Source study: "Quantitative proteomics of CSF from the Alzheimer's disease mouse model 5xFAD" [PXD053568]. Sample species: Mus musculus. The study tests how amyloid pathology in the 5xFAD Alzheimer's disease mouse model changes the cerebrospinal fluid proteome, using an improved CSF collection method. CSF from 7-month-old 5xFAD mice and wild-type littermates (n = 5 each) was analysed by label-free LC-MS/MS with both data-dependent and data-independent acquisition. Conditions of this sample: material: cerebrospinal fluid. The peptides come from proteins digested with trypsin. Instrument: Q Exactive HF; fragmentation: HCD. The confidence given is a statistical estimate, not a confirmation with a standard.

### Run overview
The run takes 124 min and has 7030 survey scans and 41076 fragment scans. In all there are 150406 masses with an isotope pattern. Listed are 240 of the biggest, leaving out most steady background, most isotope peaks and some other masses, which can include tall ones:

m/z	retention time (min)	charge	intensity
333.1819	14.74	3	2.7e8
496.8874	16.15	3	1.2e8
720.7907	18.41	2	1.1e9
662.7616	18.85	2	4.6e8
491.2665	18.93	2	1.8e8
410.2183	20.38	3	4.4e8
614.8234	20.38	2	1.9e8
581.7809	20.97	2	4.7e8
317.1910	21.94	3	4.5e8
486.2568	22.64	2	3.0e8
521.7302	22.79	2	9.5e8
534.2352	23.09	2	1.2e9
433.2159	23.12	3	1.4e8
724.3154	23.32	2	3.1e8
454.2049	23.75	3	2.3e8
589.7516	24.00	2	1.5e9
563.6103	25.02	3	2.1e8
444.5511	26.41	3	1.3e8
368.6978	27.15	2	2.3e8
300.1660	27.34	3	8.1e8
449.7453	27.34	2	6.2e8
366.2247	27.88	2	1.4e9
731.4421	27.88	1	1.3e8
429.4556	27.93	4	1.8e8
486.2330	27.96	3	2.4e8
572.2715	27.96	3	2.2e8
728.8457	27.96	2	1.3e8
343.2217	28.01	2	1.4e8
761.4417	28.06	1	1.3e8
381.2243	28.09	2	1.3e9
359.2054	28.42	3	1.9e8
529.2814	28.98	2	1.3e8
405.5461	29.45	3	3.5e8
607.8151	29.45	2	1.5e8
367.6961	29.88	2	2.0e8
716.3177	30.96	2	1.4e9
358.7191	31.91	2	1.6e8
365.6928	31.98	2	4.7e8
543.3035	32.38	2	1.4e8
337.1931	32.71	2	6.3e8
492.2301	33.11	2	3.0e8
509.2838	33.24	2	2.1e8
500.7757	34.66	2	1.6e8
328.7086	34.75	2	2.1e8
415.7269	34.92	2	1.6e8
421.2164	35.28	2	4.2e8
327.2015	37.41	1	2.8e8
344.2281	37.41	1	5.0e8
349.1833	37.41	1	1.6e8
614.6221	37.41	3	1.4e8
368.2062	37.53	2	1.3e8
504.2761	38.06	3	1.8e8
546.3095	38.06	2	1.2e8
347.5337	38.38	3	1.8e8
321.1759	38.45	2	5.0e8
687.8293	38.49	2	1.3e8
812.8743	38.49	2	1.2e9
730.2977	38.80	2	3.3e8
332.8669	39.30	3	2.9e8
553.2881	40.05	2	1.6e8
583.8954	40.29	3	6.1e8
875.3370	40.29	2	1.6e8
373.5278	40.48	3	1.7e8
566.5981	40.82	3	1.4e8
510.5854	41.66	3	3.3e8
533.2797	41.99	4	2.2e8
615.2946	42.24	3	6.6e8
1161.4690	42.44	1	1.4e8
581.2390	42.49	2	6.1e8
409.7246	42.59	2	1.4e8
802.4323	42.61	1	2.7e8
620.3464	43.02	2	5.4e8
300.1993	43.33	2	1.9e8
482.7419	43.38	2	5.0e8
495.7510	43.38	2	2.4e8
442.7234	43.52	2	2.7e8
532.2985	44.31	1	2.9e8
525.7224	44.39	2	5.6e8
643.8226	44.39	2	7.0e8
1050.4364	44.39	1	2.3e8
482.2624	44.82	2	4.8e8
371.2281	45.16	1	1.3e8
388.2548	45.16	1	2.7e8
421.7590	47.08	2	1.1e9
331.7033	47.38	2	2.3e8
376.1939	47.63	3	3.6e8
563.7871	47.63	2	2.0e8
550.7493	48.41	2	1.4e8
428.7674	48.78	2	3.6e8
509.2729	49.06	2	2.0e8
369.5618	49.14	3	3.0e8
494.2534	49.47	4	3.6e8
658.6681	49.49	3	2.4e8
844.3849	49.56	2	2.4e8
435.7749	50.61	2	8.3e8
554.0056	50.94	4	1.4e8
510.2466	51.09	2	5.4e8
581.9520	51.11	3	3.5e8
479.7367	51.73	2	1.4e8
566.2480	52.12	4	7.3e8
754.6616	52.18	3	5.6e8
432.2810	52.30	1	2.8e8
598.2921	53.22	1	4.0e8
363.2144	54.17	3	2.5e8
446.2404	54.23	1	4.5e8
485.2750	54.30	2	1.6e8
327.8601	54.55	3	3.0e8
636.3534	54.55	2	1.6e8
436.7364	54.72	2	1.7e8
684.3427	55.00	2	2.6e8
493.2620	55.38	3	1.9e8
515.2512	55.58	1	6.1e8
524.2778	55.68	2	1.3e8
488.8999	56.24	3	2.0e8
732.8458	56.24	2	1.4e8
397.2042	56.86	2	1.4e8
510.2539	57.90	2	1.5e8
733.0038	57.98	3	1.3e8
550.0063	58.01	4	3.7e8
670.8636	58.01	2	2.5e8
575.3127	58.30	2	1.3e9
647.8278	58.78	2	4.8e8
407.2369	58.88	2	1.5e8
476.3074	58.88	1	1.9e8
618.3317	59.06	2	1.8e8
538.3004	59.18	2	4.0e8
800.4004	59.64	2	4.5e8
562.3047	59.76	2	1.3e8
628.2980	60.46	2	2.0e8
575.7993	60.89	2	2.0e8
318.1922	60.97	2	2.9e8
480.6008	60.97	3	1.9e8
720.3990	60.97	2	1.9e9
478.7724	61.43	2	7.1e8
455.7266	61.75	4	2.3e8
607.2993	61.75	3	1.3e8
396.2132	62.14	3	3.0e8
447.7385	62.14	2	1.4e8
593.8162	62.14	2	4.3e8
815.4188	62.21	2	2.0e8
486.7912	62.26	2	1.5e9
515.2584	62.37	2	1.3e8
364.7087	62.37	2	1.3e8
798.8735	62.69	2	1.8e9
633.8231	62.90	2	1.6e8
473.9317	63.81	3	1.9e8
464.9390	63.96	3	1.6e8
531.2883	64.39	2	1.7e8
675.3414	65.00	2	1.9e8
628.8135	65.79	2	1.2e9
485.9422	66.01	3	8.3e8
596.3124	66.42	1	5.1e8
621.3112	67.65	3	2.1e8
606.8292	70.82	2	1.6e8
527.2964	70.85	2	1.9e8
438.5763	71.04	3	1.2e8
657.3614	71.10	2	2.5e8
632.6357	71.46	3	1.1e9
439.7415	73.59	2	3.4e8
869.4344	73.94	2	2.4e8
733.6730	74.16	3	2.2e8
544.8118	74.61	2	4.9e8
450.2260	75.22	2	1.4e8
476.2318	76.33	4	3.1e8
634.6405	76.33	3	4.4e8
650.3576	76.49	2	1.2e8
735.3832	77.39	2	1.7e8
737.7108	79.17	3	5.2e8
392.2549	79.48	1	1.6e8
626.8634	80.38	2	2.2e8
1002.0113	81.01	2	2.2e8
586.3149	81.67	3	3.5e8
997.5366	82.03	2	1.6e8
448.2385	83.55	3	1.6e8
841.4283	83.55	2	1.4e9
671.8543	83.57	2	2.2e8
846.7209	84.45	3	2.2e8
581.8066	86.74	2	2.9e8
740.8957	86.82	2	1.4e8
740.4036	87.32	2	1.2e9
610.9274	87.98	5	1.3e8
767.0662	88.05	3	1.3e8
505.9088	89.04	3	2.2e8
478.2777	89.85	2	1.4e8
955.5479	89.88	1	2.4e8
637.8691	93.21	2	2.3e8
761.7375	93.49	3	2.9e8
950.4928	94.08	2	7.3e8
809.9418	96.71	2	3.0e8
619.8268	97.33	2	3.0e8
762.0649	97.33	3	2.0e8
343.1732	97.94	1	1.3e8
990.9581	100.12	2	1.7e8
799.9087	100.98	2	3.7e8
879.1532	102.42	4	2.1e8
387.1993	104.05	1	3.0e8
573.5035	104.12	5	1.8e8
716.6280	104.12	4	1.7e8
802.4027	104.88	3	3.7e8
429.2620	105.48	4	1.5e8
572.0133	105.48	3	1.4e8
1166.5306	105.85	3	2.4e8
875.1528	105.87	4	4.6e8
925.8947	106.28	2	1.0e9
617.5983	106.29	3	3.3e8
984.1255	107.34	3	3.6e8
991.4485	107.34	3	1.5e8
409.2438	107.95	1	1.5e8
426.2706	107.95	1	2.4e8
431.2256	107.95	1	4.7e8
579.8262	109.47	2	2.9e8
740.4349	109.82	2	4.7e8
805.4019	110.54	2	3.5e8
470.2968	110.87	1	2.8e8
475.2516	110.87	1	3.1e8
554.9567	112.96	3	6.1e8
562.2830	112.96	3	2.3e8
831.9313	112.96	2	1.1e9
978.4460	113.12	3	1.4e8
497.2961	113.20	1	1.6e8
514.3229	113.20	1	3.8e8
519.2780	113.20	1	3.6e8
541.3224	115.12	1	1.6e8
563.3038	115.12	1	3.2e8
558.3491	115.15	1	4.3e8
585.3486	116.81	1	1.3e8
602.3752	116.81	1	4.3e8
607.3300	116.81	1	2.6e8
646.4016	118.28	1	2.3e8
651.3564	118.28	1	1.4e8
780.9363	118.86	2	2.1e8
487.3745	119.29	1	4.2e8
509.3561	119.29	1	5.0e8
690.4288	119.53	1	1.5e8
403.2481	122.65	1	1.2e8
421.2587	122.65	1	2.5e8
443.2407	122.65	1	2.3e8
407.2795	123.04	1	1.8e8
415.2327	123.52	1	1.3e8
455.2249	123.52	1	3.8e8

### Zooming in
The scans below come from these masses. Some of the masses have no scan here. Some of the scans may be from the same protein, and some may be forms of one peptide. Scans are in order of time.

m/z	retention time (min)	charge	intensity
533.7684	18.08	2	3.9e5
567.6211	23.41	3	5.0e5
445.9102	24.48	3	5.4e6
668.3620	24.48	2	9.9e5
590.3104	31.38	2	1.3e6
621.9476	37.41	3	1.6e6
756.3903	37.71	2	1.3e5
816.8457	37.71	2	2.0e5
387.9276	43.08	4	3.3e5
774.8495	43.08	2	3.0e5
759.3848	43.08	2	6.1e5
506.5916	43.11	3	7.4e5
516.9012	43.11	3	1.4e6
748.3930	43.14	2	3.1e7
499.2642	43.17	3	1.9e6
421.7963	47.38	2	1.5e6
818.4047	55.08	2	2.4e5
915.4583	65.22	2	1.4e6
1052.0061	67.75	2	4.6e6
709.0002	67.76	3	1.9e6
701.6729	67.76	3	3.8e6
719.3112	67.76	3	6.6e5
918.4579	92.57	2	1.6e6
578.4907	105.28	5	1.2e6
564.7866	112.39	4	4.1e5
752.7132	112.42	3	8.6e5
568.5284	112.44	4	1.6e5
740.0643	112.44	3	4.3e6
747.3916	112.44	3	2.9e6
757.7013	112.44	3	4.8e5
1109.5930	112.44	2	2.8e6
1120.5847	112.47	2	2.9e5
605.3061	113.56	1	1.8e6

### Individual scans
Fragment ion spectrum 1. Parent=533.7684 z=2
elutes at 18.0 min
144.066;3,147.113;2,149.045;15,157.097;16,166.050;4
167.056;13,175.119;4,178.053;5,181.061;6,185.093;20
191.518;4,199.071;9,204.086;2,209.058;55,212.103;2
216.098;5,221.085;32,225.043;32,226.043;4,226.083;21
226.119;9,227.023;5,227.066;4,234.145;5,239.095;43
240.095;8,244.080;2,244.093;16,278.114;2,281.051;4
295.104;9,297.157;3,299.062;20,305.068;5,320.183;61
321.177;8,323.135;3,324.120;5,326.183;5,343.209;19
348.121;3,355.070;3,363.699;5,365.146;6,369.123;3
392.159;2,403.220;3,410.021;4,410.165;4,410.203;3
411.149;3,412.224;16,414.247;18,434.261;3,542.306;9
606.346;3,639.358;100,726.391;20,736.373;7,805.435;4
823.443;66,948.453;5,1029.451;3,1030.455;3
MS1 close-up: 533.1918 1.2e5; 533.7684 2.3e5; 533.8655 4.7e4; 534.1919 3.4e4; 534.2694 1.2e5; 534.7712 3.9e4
Marked peaks:
175.12 → y1
343.21 → y3
414.25 → y4
542.31 → y5
639.36 → y6
320.18 → y6^2
726.39 → y7
363.70 → y7^2
823.44 → y8
412.22 → y8^2
244.09 → b2
326.18 → y3-NH3
805.44 → y8-H2O
403.22 → y8-H2O^2
226.08 → b2-H2O
227.07 → b2-NH3
323.14 → b3-H2O
324.12 → b3-NH3
410.17 → b4-H2O
411.15 → b4-NH3
216.10 → a2
157.10 → PS-CO internal
185.09 → PS internal
212.10 → NP internal
226.12 → PQ internal
297.16 → PQA internal
410.20 → PSPQ internal
Candidate: ENPSPQAPAR [0.99]
Protein: ProSAAS (Pcsk1n, Q9QXV0)

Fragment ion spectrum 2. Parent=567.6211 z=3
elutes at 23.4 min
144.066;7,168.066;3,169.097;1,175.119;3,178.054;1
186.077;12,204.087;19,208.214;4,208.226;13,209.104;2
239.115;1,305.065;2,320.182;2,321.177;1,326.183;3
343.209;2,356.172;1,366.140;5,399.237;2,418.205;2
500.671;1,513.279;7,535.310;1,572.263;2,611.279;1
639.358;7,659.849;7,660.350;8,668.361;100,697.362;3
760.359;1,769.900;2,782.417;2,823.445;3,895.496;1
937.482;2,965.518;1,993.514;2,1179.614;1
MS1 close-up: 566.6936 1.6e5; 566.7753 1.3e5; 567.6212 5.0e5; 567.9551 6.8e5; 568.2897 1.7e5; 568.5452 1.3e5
Marked peaks:
175.12 → y1
343.21 → y3
639.36 → y6
320.18 → y6^2
823.45 → y8
937.48 → y9
1179.61 → y11
399.24 → b3
513.28 → b4
697.36 → b6
993.51 → b9
326.18 → y3-NH3
965.52 → a9
144.07 → oxonium HexNAc fragment
168.07 → oxonium HexNAc-2H2O
186.08 → oxonium HexNAc-H2O
204.09 → oxonium HexNAc
366.14 → oxonium HexHexNAc
668.36 → Y0^2
769.90 → Y1^2
169.10 → AP internal
Candidate: RLENPS[Glycan:O-HexNAc1Hex1]PQAPAR [0.90]
Protein: ProSAAS (Pcsk1n, Q9QXV0)

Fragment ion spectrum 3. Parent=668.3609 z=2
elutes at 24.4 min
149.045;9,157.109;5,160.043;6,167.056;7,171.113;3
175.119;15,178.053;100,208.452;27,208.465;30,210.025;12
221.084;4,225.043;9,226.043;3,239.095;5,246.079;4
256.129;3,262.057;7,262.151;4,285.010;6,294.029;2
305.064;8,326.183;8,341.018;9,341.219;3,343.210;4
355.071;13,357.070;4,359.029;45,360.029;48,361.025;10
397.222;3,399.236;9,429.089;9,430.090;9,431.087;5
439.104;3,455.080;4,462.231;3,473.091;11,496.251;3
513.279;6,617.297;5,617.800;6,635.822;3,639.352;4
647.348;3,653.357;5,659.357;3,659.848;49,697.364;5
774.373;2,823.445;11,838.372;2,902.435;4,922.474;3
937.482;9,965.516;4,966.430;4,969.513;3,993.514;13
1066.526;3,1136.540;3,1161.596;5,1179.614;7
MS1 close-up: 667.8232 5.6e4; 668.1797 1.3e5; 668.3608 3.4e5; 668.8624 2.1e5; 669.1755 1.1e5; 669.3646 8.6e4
Against scan 1, this peptide measures about 269.18 Da heavier. The peaks in common include scan 1's y1, y3, y6 and y8. Moved by the same mass: scan 1's b2 to 513.28 (b4 here).
Marked peaks:
175.12 → y1
343.21 → y3
639.35 → y6
823.45 → y8
937.48 → y9
1066.53 → y10
1179.61 → y11
399.24 → b3
513.28 → b4
697.36 → b6
922.47 → b8
993.51 → b9
1161.60 → b11
157.11 → y1-H2O
326.18 → y3-NH3
397.22 → y4-NH3
496.25 → b4-NH3
965.52 → a9
659.36 → p-H2O^2
659.85 → p-NH3^2
Candidate: RLENPSPQAPAR [0.99]
Protein: ProSAAS (Pcsk1n, Q9QXV0)

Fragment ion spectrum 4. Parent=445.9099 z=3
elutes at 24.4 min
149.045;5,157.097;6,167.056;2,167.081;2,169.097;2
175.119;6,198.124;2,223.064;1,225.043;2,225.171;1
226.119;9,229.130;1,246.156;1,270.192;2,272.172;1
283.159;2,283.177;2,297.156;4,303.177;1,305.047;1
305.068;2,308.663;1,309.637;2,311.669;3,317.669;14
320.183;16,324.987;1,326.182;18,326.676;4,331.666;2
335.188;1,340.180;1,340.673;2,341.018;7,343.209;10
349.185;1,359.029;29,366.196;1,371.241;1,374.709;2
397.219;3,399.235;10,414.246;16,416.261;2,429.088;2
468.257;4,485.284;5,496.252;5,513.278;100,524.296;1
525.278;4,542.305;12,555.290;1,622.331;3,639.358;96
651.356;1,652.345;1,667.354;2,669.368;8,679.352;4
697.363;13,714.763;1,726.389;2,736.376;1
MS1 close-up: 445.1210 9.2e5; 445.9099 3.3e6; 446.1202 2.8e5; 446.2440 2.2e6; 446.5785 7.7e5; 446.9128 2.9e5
Same neutral mass as scan 3, at another charge and at about the same time. Shared peaks include scan 3's b3, b4, b6, y1, y3 and y6.
Marked peaks:
175.12 → y1
246.16 → y2
343.21 → y3
414.25 → y4
542.31 → y5
639.36 → y6
320.18 → y6^2
726.39 → y7
270.19 → b2
399.24 → b3
513.28 → b4
697.36 → b6
349.19 → b6^2
229.13 → y2-NH3
326.18 → y3-NH3
397.22 → y4-NH3
525.28 → y5-NH3
622.33 → y6-NH3
311.67 → y6-NH3^2
496.25 → b4-NH3
297.16 → b5-NH3^2
679.35 → b6-H2O
340.18 → b6-H2O^2
340.67 → b6-NH3^2
371.24 → a3
485.28 → a4
669.37 → a6
169.10 → AP internal
198.12 → PQ-CO internal
226.12 → PQ internal
Candidate: RLENPSPQAPAR [0.99]
Protein: ProSAAS (Pcsk1n, Q9QXV0)

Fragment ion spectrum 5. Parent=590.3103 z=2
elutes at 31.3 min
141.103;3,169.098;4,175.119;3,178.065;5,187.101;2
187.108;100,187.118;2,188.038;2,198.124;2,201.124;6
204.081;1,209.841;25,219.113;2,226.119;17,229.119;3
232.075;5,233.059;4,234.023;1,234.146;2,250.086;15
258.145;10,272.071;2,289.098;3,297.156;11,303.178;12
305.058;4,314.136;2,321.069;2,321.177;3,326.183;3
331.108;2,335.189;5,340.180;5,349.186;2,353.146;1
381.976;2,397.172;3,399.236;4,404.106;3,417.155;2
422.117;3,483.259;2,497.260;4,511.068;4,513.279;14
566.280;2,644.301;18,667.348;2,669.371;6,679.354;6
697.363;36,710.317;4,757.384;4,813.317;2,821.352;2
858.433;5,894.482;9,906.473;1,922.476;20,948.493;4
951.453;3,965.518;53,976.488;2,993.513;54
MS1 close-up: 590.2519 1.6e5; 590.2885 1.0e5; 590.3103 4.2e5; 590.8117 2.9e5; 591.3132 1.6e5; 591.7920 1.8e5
Compared with scan 3, the neutral mass is about 156.10 Da lighter. Recurring here: scan 3's b3, b4, b6, b8 and b9. Moved by the same mass: scan 3's y3 to 187.11 (y2 here), y6 to 483.26 (y5 here), y8 to 667.35 (y7 here).
Marked peaks:
187.11 → y2
258.15 → y3
483.26 → y5
667.35 → y7
399.24 → b3
513.28 → b4
697.36 → b6
349.19 → b6^2
922.48 → b8
993.51 → b9
497.26 → b9^2
169.10 → y2-H2O
297.16 → b5-NH3^2
679.35 → b6-H2O
340.18 → b6-H2O^2
976.49 → b9-NH3
669.37 → a6
894.48 → a8
965.52 → a9
198.12 → PQ-CO internal
226.12 → PQ internal
Candidate: RLENPSPQAPA [0.99]
Protein: ProSAAS (Pcsk1n, Q9QXV0)

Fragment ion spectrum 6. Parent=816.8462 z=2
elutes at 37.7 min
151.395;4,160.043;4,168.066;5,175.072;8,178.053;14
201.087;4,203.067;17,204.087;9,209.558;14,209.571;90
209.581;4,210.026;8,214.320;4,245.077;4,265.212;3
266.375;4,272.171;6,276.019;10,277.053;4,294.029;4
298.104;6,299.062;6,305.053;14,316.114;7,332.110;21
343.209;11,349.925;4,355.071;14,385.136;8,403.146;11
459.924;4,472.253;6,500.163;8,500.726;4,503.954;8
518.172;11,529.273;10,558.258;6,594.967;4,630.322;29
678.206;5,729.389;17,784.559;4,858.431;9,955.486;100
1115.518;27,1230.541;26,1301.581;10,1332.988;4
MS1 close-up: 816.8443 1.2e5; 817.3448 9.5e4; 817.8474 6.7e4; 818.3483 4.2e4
Marked peaks:
272.17 → y2
343.21 → y3
472.25 → y4
529.27 → y5
630.32 → y6
729.39 → y7
858.43 → y8
955.49 → y9
1115.52 → y10
558.26 → y10^2
1230.54 → y11
1301.58 → y12
203.07 → b2
332.11 → b3
403.15 → b4
518.17 → b5
678.21 → b6
385.14 → b4-H2O
500.16 → b5-H2O
175.07 → a2
201.09 → EA internal
245.08 → DE internal
298.10 → DEA-H2O internal
316.11 → DEA internal
Candidate: SDEADC[Carbamidomethyl]PEVTGEARP [0.99]
Protein: Integral membrane protein DGCR2/IDD (Gm20518, E9Q548)

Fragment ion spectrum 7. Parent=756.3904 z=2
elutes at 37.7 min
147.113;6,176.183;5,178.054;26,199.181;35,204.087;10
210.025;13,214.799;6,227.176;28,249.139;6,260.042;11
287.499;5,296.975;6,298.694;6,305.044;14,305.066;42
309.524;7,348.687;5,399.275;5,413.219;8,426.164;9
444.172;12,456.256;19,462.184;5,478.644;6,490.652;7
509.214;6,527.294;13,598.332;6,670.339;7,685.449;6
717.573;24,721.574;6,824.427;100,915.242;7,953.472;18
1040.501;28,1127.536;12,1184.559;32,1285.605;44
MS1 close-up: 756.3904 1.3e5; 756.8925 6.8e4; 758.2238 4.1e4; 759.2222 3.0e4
Marked peaks:
456.26 → y4
527.29 → y5
598.33 → y6
824.43 → y8
953.47 → y9
1040.50 → y10
1127.54 → y11
1184.56 → y12
1285.61 → y13
227.18 → b2
670.34 → b7-H2O
199.18 → a2
Candidate: ILTGSSEPEAAP[Oxidation]APR [0.35]; else ILTGSSEPEAAPAP[Oxidation]R [0.35]
Too few site-determining ions to place the modification firmly.
Protein: ProSAAS (Pcsk1n, Q9QXV0), if the peptide is right

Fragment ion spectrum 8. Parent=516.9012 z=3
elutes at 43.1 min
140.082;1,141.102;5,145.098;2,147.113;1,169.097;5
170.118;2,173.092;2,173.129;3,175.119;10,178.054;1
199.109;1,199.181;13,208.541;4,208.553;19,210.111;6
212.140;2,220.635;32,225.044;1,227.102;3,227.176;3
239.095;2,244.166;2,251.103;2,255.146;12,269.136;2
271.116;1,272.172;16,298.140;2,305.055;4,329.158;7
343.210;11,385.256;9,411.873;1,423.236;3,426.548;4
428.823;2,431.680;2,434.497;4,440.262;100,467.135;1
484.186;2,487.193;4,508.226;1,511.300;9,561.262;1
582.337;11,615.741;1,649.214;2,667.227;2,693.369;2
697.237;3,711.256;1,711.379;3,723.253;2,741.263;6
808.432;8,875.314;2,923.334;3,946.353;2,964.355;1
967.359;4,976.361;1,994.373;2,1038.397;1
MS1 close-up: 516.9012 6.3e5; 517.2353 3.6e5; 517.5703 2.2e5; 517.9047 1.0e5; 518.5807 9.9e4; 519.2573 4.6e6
Marked peaks:
175.12 → y1
272.17 → y2
343.21 → y3
440.26 → y4
220.64 → y4^2
511.30 → y5
582.34 → y6
711.38 → y7
808.43 → y8
227.18 → b2
741.26 → b7
967.36 → b9
1038.40 → b10
255.15 → y2-NH3
423.24 → y4-NH3
693.37 → y7-H2O
723.25 → b7-H2O
199.18 → a2
141.10 → AP-CO internal
169.10 → AP internal
199.11 → PE-CO internal
227.10 → PE internal
298.14 → PEA internal
Candidate: ILTGSSEPEAAPAPR with an iron(III) ion in place of three protons (+52.911 Da) (unlocalised) [0.90]
Protein: ProSAAS (Pcsk1n, Q9QXV0)

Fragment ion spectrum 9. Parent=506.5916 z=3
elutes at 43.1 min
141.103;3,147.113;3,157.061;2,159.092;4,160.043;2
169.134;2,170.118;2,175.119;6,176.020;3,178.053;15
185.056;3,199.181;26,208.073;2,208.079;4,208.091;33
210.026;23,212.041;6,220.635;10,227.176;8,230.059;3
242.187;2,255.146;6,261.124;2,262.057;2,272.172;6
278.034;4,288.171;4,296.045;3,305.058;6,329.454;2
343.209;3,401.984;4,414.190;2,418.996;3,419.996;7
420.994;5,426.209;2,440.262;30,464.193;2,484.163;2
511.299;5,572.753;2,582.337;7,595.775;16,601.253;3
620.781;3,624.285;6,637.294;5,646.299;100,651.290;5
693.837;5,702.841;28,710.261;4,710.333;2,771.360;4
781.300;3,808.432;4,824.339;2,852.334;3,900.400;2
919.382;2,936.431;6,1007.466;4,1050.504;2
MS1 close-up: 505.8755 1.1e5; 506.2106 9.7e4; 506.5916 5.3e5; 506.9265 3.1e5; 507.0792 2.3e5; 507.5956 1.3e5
Relative to scan 8, the neutral mass is about 30.93 Da lighter. Recurring here: scan 8's y1, y2, y3, y4, y4^2, y5, y6 and y8. Moved by the same mass: scan 8's b7 to 710.33, b9 to 936.43, b10 to 1007.47.
Marked peaks:
175.12 → y1
272.17 → y2
343.21 → y3
440.26 → y4
220.64 → y4^2
511.30 → y5
582.34 → y6
808.43 → y8
595.78 → y12^2
646.30 → y13^2
702.84 → y14^2
227.18 → b2
710.33 → b7
936.43 → b9
1007.47 → b10
255.15 → y2-NH3
637.29 → y13-H2O^2
693.84 → y14-H2O^2
199.18 → a2
Candidate: ILTGSSEPEAAPAPR with a sodium ion in place of a proton (+21.982 Da) (unlocalised) [0.90]
Protein: ProSAAS (Pcsk1n, Q9QXV0)

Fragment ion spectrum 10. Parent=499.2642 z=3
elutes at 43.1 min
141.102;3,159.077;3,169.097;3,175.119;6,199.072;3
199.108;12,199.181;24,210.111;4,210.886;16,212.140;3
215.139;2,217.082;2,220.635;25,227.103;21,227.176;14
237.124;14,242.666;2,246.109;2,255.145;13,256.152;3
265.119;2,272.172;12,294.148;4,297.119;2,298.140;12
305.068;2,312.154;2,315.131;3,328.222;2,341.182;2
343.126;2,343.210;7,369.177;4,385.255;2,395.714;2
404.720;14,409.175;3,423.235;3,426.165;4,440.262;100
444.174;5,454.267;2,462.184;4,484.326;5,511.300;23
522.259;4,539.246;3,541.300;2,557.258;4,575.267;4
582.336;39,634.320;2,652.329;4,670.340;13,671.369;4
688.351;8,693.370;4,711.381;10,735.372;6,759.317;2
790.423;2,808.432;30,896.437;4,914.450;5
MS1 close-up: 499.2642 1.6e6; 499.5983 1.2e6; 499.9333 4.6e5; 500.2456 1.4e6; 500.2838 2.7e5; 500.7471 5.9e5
Relative to scan 9, this peptide measures about 21.98 Da lighter. Recurring here: that scan's y1, y2, y3, y4, y4^2, y5, y6 and y8. Shifted by that mass: scan 9's b7 to 688.35, b9 to 914.45.
Marked peaks:
175.12 → y1
272.17 → y2
343.21 → y3
440.26 → y4
220.64 → y4^2
511.30 → y5
256.15 → y5^2
582.34 → y6
711.38 → y7
808.43 → y8
404.72 → y8^2
227.18 → b2
328.22 → b3
688.35 → b7
914.45 → b9
255.15 → y2-NH3
423.24 → y4-NH3
693.37 → y7-H2O
790.42 → y8-H2O
395.71 → y8-H2O^2
454.27 → b5-H2O
541.30 → b6-H2O
670.34 → b7-H2O
896.44 → b9-H2O
199.18 → a2
141.10 → AP-CO internal
159.08 → TG internal
169.10 → AP internal
199.07 → SE-H2O internal
199.11 → EP-CO internal
215.14 → LT internal
217.08 → SE internal
227.10 → EP internal
246.11 → TGS internal
298.14 → PEA internal
369.18 → PEAA internal
Candidate: ILTGSSEPEAAPAPR [0.99]
Protein: ProSAAS (Pcsk1n, Q9QXV0)

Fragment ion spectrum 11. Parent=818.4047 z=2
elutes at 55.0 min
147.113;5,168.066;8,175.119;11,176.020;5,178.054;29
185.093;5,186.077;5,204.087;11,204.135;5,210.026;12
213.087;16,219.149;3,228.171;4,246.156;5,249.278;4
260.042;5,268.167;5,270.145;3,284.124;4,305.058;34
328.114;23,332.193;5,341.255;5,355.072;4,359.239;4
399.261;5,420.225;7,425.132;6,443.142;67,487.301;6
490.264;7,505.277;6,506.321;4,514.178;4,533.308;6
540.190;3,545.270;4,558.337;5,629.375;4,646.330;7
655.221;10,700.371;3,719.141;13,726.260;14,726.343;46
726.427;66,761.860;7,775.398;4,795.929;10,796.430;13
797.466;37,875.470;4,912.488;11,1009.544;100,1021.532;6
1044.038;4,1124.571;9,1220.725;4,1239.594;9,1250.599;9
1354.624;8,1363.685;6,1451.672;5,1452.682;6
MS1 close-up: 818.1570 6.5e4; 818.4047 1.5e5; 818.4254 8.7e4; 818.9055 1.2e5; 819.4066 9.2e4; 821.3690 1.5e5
Marked peaks:
175.12 → y1
246.16 → y2
359.24 → y3
487.30 → y4
558.34 → y5
629.38 → y6
726.43 → y7
797.47 → y8
912.49 → y9
1009.54 → y10
505.28 → y10^2
1124.57 → y11
1239.59 → y12
1354.62 → y13
1451.67 → y14
726.34 → y14^2
761.86 → y15^2
185.09 → PD-CO internal
213.09 → PD internal
284.12 → APD internal
328.11 → PDD internal
443.14 → PDDD internal
655.22 → PDDDPD internal
1452.68 → y14+i
Candidate: LAPDDDPDAPAAQLAR [0.99]
Protein: ProSAAS (Pcsk1n, Q9QXV0)

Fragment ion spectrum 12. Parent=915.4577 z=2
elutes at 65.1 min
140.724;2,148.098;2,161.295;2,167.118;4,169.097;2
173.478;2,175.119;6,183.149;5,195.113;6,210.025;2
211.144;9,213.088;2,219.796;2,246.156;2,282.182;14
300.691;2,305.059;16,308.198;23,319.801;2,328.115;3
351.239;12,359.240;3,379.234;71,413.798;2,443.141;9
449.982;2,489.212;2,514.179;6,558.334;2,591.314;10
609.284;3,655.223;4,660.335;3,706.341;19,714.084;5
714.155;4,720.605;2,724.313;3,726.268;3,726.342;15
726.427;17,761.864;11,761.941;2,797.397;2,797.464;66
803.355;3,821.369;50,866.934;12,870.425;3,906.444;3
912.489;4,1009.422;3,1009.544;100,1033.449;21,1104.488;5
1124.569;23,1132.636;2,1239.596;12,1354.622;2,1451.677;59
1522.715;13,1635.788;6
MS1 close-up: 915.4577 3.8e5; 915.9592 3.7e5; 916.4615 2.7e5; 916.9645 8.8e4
Relative to scan 11, the neutral mass is about 194.11 Da heavier. Shared peaks include that scan's y9, y10, y11, y12, y13, y14, y14^2 and y15^2.
Marked peaks:
175.12 → y1
246.16 → y2
359.24 → y3
558.33 → y5
726.43 → y7
797.46 → y8
912.49 → y9
1009.54 → y10
1124.57 → y11
1239.60 → y12
1354.62 → y13
1451.68 → y14
726.34 → y14^2
1522.72 → y15
761.86 → y15^2
1635.79 → y16
866.93 → y17^2
195.11 → b2
308.20 → b3
379.23 → b4
591.31 → b6
706.34 → b7
821.37 → b8
1033.45 → b10
1104.49 → b11
803.36 → b8-H2O
167.12 → a2
351.24 → a4
906.44 → p-H2O^2
169.10 → AP internal
183.15 → PL-CO internal
211.14 → PL internal
213.09 → PD internal
282.18 → PLA internal
328.12 → PDD internal
443.14 → PDDD internal
609.28 → PLAPDD internal
655.22 → PDDDPD internal
Candidate: PPLAPDDDPDAPAAQLAR [0.99]
Protein: ProSAAS (Pcsk1n, Q9QXV0)

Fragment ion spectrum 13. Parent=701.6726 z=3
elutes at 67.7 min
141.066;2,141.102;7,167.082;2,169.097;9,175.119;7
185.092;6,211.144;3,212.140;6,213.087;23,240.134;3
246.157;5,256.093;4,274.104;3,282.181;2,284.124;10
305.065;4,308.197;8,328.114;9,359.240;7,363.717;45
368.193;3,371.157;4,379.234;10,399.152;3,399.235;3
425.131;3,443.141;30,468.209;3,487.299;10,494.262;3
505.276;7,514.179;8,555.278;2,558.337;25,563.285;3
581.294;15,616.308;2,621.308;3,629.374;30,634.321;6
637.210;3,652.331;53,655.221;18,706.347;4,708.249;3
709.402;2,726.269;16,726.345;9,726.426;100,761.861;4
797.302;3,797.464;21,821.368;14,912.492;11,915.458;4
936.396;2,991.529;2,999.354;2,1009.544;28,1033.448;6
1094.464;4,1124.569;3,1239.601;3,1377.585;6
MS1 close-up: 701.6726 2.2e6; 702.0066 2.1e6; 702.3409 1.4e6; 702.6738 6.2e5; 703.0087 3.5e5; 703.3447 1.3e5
Compared with scan 12, the neutral mass is about 273.10 Da heavier. Recurring here: that scan's y7, y8, y9, y10, y11, y12, y14^2 and y15^2. Shifted by that mass: scan 12's b2 to 468.21 (b5 here), b3 to 581.29 (b6 here), b4 to 652.33 (b7 here), b8 to 1094.46 (b11 here), b11 to 1377.59 (b14 here).
Marked peaks:
175.12 → y1
246.16 → y2
359.24 → y3
487.30 → y4
558.34 → y5
629.37 → y6
726.43 → y7
363.72 → y7^2
797.46 → y8
399.24 → y8^2
912.49 → y9
1009.54 → y10
505.28 → y10^2
1124.57 → y11
1239.60 → y12
726.35 → y14^2
761.86 → y15^2
915.46 → y18^2
274.10 → b3
371.16 → b4
468.21 → b5
581.29 → b6
652.33 → b7
1094.46 → b11
1377.59 → b14
709.40 → y7-NH3
991.53 → y10-H2O
141.07 → b2-H2O
256.09 → b3-H2O
563.29 → b6-H2O
634.32 → b7-H2O
141.10 → AP-CO internal
169.10 → AP internal
185.09 → DP-CO internal
211.14 → PL internal
213.09 → DP internal
240.13 → APA internal
282.18 → PLA internal
284.12 → APD internal
308.20 → PPL internal
328.11 → PDD internal
368.19 → PAAQ internal
379.23 → PPLA internal
399.15 → APDD internal
443.14 → PDDD internal
494.26 → PLAPD internal
655.22 → PDDDPD internal
Candidate: ASDPPLAPDDDPDAPAAQLAR [0.99]
Protein: ProSAAS (Pcsk1n, Q9QXV0)

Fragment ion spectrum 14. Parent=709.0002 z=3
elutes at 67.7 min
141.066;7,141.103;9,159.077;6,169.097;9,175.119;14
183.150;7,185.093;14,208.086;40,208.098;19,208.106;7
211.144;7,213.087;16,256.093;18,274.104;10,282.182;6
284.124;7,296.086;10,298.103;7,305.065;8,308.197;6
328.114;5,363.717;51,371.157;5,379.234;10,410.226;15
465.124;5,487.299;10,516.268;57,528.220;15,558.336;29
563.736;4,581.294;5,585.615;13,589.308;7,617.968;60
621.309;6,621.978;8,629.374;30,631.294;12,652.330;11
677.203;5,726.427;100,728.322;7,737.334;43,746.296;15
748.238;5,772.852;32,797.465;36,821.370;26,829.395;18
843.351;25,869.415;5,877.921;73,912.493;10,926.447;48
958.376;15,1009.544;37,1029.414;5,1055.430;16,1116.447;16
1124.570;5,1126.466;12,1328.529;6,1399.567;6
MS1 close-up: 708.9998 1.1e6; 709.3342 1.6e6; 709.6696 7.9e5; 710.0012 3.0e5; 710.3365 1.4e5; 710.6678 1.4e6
Relative to scan 13, this peptide measures about 21.98 Da heavier. Shared peaks include that scan's y5, y6, y7, y7^2, y8, y9, y10 and y11. Moved by the same mass, divided by the ion's charge: that scan's b11 to 1116.45, b14 to 1399.57, y14^2 to 737.33, y15^2 to 772.85, y18^2 to 926.45.
Marked peaks:
175.12 → y1
487.30 → y4
558.34 → y5
629.37 → y6
726.43 → y7
363.72 → y7^2
797.47 → y8
912.49 → y9
1009.54 → y10
1124.57 → y11
631.29 → y12^2
737.33 → y14^2
772.85 → y15^2
829.40 → y16^2
877.92 → y17^2
926.45 → y18^2
617.97 → y18^3
159.08 → b2
274.10 → b3
371.16 → b4
581.29 → b6
652.33 → b7
1116.45 → b11
1328.53 → b13
1399.57 → b14
728.32 → y14-H2O^2
869.42 → y17-NH3^2
141.07 → b2-H2O
256.09 → b3-H2O
141.10 → AP-CO internal
169.10 → AP internal
183.15 → PL-CO internal
185.09 → DP-CO internal
211.14 → PL internal
213.09 → DP internal
282.18 → PLA internal
284.12 → APD internal
308.20 → PPL internal
328.11 → DPD internal
379.23 → PPLA internal
465.12 → PDD[Cation:Na]D internal
677.20 → PDD[Cation:Na]DPD internal
Candidate: ASDPPLAPDDDPDAPAAQLAR with a sodium ion in place of a proton (+21.982 Da); the site is not settled [0.90]
Protein: ProSAAS (Pcsk1n, Q9QXV0)

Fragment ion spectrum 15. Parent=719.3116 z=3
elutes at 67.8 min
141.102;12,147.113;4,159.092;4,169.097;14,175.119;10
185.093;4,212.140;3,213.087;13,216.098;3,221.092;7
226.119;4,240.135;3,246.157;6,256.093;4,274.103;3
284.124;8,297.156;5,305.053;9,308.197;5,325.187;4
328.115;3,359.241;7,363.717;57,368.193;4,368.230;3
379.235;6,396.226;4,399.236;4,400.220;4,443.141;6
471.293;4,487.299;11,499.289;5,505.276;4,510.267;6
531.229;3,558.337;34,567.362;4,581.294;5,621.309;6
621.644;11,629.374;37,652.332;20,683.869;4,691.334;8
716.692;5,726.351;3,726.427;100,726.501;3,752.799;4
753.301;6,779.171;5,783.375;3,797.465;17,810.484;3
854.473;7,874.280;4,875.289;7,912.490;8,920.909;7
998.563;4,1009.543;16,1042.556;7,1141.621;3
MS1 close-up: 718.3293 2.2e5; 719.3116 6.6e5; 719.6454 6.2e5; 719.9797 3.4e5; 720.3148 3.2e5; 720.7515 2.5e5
Relative to scan 13, the neutral mass is about 52.92 Da heavier. The peaks in common include that scan's y6, y7, y7^2, y8, y8^2, y9, y10 and y10^2. Moved by the same mass, divided by the ion's charge: that scan's y14^2 to 752.80.
Marked peaks:
175.12 → y1
246.16 → y2
359.24 → y3
487.30 → y4
558.34 → y5
629.37 → y6
726.43 → y7
363.72 → y7^2
797.47 → y8
399.24 → y8^2
912.49 → y9
1009.54 → y10
505.28 → y10^2
752.80 → y14^2
274.10 → b3
581.29 → b6
652.33 → b7
256.09 → b3-H2O
141.10 → AP-CO internal
169.10 → AP internal
185.09 → DP-CO internal
213.09 → DP internal
240.14 → APA internal
284.12 → PDA internal
308.20 → PPL internal
328.12 → DDP internal
368.19 → PAAQ internal
379.24 → PPLA internal
443.14 → DDPD internal
753.30 → y14^2+i
Candidate: ASDPPLAPDDDPDAPAAQLAR with an iron(III) ion in place of three protons (+52.911 Da); the site is not settled [0.90]
Protein: ProSAAS (Pcsk1n, Q9QXV0)

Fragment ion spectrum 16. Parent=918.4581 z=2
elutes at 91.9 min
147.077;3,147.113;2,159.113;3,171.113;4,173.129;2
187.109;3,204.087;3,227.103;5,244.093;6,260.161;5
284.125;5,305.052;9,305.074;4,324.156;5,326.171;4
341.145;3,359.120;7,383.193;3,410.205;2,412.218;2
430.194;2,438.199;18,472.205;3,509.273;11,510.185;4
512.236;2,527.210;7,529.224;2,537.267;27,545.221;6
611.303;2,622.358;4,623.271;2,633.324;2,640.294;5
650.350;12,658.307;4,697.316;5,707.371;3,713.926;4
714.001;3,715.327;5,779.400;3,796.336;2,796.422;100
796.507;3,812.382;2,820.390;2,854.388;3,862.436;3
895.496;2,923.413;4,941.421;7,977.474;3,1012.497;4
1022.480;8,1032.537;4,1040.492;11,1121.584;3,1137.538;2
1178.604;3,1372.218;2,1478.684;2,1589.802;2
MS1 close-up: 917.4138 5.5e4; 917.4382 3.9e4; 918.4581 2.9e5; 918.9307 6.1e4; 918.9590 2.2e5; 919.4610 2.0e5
Marked peaks:
147.08 → y2
260.16 → y3
796.42 → y8
895.50 → y9
1121.58 → y11
1178.60 → y12
187.11 → b2
430.19 → b4
545.22 → b5
658.31 → b6
715.33 → b7
812.38 → b8
941.42 → b9
1040.49 → b10
1137.54 → b11
779.40 → y8-NH3
284.13 → b3-H2O
527.21 → b5-H2O
640.29 → b6-H2O
697.32 → b7-H2O
923.41 → b9-H2O
1022.48 → b10-H2O
159.11 → a2
1012.50 → a10
171.11 → LG internal
227.10 → PE internal
244.09 → DQ internal
324.16 → PPE internal
326.17 → PEV internal
341.15 → PEN internal
359.12 → DQD internal
383.19 → DLGP internal
438.20 → PPEN internal
472.21 → DQDL internal
537.27 → PPENV internal
650.35 → PPENVL internal
Candidate: SVDQDLGPEVPPENVLGA [0.99]
Protein: ProSAAS (Pcsk1n, Q9QXV0)

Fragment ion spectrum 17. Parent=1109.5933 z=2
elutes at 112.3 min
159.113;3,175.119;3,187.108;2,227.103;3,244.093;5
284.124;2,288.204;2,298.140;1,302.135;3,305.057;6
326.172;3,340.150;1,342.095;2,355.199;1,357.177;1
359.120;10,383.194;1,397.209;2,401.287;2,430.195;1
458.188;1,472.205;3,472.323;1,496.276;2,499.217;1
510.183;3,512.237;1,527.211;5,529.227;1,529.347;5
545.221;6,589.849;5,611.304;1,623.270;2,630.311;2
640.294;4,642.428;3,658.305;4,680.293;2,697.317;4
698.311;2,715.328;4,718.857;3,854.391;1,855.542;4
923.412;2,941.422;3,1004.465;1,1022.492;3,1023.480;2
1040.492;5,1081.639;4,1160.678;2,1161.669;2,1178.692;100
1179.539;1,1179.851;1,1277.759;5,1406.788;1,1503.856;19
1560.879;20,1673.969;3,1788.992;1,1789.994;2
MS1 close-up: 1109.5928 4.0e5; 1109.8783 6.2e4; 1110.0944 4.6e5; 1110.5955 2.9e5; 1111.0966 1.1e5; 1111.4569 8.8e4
Compared with scan 16, this peptide measures about 382.27 Da heavier. Shared peaks include scan 16's b2, b4, b5, b6, b7, b9 and b10. Shifted by that mass: scan 16's y2 to 529.35 (y5 here), y3 to 642.43 (y6 here), y8 to 1178.69 (y11 here), y9 to 1277.76 (y12 here), y11 to 1503.86 (y14 here).
Marked peaks:
175.12 → y1
288.20 → y2
401.29 → y3
472.32 → y4
529.35 → y5
642.43 → y6
855.54 → y8
1081.64 → y10
1178.69 → y11
589.85 → y11^2
1277.76 → y12
1503.86 → y14
1560.88 → y15
1673.97 → y16
1788.99 → y17
187.11 → b2
302.14 → b3
430.20 → b4
545.22 → b5
658.31 → b6
715.33 → b7
941.42 → b9
1040.49 → b10
1160.68 → y11-H2O
1161.67 → y11-NH3
284.12 → b3-H2O
527.21 → b5-H2O
640.29 → b6-H2O
697.32 → b7-H2O
923.41 → b9-H2O
159.11 → a2
630.31 → a6
227.10 → PE internal
244.09 → DQ internal
326.17 → PEV internal
357.18 → QDL internal
359.12 → DQD internal
383.19 → DLGP internal
397.21 → LGPE internal
458.19 → VDQD internal
472.21 → DQDL internal
1789.99 → y17+i
Candidate: SVDQDLGPEVPPENVLGALLR [0.99]
Protein: ProSAAS (Pcsk1n, Q9QXV0)

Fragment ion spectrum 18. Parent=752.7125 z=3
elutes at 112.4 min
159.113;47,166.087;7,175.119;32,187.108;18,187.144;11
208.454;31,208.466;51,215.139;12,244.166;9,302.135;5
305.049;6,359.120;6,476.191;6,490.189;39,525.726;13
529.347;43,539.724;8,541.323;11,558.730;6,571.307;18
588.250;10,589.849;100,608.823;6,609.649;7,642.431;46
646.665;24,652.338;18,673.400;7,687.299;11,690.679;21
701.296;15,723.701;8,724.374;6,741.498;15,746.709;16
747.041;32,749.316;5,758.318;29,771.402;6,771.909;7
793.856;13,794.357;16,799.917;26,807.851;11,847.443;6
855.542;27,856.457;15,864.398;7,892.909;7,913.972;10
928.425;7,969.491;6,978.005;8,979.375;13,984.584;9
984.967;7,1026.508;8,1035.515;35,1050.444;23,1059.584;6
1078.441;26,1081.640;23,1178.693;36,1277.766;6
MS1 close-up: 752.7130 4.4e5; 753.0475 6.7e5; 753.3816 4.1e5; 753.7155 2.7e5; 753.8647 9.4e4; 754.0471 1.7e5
Compared with scan 17, this peptide measures about 37.94 Da heavier. Shared peaks include that scan's y1, y5, y6, y8, y10, y11, y11^2 and y12. Shifted by that mass: that scan's b9 to 979.38, b10 to 1078.44.
Marked peaks:
175.12 → y1
529.35 → y5
642.43 → y6
741.50 → y7
855.54 → y8
984.58 → y9
1081.64 → y10
541.32 → y10^2
1178.69 → y11
589.85 → y11^2
1277.77 → y12
771.40 → y14^2
799.92 → y15^2
856.46 → y16^2
913.97 → y17^2
978.01 → y18^2
652.34 → y18^3
1035.52 → y19^2
690.68 → y19^3
723.70 → y20^3
187.11 → b2
302.14 → b3
979.38 → b9
1078.44 → b10
969.49 → y18-NH3^2
1026.51 → y19-H2O^2
159.11 → a2
1050.44 → a10
746.71 → p-H2O^3
747.04 → p-NH3^3
359.12 → DQD internal
771.91 → y14^2+i
Candidate: SVDQDLGPEVPPENVLGALLR, carrying a calcium ion in place of two protons (+37.947 Da) at an undetermined site [0.90]
Protein: ProSAAS (Pcsk1n, Q9QXV0)

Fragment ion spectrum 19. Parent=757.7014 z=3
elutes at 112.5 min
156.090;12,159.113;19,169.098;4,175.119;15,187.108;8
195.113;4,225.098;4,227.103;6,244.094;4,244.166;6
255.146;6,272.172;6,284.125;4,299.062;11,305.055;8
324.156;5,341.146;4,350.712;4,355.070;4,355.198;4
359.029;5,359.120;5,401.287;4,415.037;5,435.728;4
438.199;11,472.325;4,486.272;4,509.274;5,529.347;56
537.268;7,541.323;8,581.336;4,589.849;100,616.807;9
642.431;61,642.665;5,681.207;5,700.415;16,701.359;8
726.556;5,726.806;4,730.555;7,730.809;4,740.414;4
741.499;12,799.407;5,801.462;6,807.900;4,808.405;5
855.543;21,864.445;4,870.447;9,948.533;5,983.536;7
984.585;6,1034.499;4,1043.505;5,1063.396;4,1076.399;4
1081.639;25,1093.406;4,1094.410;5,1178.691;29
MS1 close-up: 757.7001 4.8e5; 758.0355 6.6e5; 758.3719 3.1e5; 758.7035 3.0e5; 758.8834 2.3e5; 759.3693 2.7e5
Against scan 17, the neutral mass is about 52.91 Da heavier. Shared peaks include scan 17's y3, y4, y5, y6, y8, y10, y11 and y11^2. Moved by the same mass: scan 17's b10 to 1093.41.
Marked peaks:
175.12 → y1
401.29 → y3
472.33 → y4
529.35 → y5
642.43 → y6
741.50 → y7
855.54 → y8
984.59 → y9
1081.64 → y10
541.32 → y10^2
1178.69 → y11
589.85 → y11^2
187.11 → b2
1093.41 → b10
581.34 → y11-NH3^2
169.10 → b2-H2O
284.13 → b3-H2O
159.11 → a2
195.11 → PP internal
227.10 → PE internal
244.09 → DQ internal
324.16 → PPE internal
341.15 → PEN internal
359.12 → DQD internal
438.20 → PPEN internal
537.27 → PPENV internal
1094.41 → b10+i
Candidate: SVDQDLGPEVPPENVLGALLR plus an iron(III) ion in place of three protons (+52.911 Da), site not determined [0.90]
Protein: ProSAAS (Pcsk1n, Q9QXV0)

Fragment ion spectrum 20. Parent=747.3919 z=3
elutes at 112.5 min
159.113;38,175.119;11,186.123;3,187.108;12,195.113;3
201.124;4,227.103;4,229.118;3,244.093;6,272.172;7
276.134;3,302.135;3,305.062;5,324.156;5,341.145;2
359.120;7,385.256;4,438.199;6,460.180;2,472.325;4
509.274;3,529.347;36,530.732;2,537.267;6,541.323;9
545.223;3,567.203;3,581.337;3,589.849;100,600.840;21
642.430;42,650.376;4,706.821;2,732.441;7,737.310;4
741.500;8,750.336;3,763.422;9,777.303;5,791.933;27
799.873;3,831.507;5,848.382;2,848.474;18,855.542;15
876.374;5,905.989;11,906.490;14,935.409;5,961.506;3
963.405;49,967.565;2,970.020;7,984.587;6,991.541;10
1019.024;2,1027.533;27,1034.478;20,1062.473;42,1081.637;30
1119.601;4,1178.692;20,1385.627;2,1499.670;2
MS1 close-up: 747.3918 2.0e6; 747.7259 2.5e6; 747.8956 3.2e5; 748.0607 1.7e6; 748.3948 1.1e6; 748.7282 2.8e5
Relative to scan 17, the neutral mass is about 21.98 Da heavier. Shared peaks include scan 17's y1, y4, y5, y6, y8, y10, y11 and y11^2. Moved by the same mass: scan 17's b9 to 963.41, b10 to 1062.47.
Marked peaks:
175.12 → y1
472.33 → y4
529.35 → y5
642.43 → y6
741.50 → y7
855.54 → y8
984.59 → y9
1081.64 → y10
541.32 → y10^2
1178.69 → y11
589.85 → y11^2
763.42 → y14^2
791.93 → y15^2
848.47 → y16^2
905.99 → y17^2
970.02 → y18^2
1027.53 → y19^2
187.11 → b2
302.14 → b3
545.22 → b5
963.41 → b9
1062.47 → b10
1385.63 → b13
1499.67 → b14
967.57 → y9-NH3
581.34 → y11-NH3^2
961.51 → y18-NH3^2
1019.02 → y19-NH3^2
159.11 → a2
935.41 → a9
1034.48 → a10
195.11 → PP internal
201.12 → DL-CO internal
227.10 → PE internal
229.12 → DL internal
244.09 → DQ internal
324.16 → PPE internal
341.15 → PEN internal
359.12 → DQD internal
438.20 → PPEN internal
537.27 → PPENV internal
906.49 → y17^2+i
Candidate: SVDQDLGPEVPPENVLGALLR with a sodium ion in place of a proton (+21.982 Da); the site is not settled [0.90]
Protein: ProSAAS (Pcsk1n, Q9QXV0)

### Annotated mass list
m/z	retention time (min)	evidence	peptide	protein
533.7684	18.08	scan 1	ENPSPQAPAR	Pcsk1n
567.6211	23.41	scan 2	RLENPS[Glycan:O-HexNAc1Hex1]PQAPAR	Pcsk1n
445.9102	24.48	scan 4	RLENPSPQAPAR	Pcsk1n
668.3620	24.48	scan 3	RLENPSPQAPAR	Pcsk1n
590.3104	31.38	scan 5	RLENPSPQAPA	Pcsk1n
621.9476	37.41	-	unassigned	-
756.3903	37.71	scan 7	ILTGSSEPEAAP[Oxidation]APR (only a guess)	Pcsk1n, if the peptide is right
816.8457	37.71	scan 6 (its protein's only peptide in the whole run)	SDEADC[Carbamidomethyl]PEVTGEARP	Integral membrane protein DGCR2/IDD (E9Q548) (rests on one peptide)
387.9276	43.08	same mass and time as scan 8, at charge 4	ILTGSSEPEAAPAPR, carrying an iron(III) ion in place of three protons (+52.911 Da) at an undetermined site	Pcsk1n
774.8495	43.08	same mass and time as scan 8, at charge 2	ILTGSSEPEAAPAPR + an iron(III) ion in place of three protons (+52.911 Da) (site open)	Pcsk1n
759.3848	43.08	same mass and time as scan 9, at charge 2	ILTGSSEPEAAPAPR with a sodium ion in place of a proton (+21.982 Da); the site is not settled	Pcsk1n
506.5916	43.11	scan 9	ILTGSSEPEAAPAPR + a sodium ion in place of a proton (+21.982 Da) (site open)	Pcsk1n
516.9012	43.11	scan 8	ILTGSSEPEAAPAPR and an iron(III) ion in place of three protons (+52.911 Da), position not fixed by the fragments	Pcsk1n
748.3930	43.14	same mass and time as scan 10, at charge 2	ILTGSSEPEAAPAPR	Pcsk1n
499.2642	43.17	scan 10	ILTGSSEPEAAPAPR	Pcsk1n
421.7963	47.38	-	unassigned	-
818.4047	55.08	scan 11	LAPDDDPDAPAAQLAR	Pcsk1n
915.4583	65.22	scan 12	PPLAPDDDPDAPAAQLAR	Pcsk1n
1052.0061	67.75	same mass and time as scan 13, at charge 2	ASDPPLAPDDDPDAPAAQLAR	Pcsk1n
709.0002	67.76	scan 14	ASDPPLAPDDDPDAPAAQLAR + a sodium ion in place of a proton (+21.982 Da) (site open)	Pcsk1n
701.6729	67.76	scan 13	ASDPPLAPDDDPDAPAAQLAR	Pcsk1n
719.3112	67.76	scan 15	ASDPPLAPDDDPDAPAAQLAR with an iron(III) ion in place of three protons (+52.911 Da) (unlocalised)	Pcsk1n
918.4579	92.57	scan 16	SVDQDLGPEVPPENVLGA	Pcsk1n
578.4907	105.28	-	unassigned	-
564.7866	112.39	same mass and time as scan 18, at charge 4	SVDQDLGPEVPPENVLGALLR + a calcium ion in place of two protons (+37.947 Da) (site open)	Pcsk1n
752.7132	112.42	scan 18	SVDQDLGPEVPPENVLGALLR, carrying a calcium ion in place of two protons (+37.947 Da) at an undetermined site	Pcsk1n
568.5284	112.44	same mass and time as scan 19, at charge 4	SVDQDLGPEVPPENVLGALLR, carrying an iron(III) ion in place of three protons (+52.911 Da) at an undetermined site	Pcsk1n
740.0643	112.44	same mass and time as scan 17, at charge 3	SVDQDLGPEVPPENVLGALLR	Pcsk1n
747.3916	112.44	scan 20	SVDQDLGPEVPPENVLGALLR with a sodium ion in place of a proton (+21.982 Da); the site is not settled	Pcsk1n
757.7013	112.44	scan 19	SVDQDLGPEVPPENVLGALLR with an iron(III) ion in place of three protons (+52.911 Da); the site is not settled	Pcsk1n
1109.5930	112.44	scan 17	SVDQDLGPEVPPENVLGALLR	Pcsk1n
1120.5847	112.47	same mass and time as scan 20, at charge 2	SVDQDLGPEVPPENVLGALLR + a sodium ion in place of a proton (+21.982 Da) (site open)	Pcsk1n
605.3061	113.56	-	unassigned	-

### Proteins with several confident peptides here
- Scans 1, 2, 3, 4, 5, 8, 9, 10, 11, 12, 13, 14, 15, 16, 17, 18, 19 and 20: 9 peptides of ProSAAS (Pcsk1n, Q9QXV0). These scans cover residues 118-138, 200-214, 219-239 and 242-253 of its 258 residues. Scan 7 may belong here too.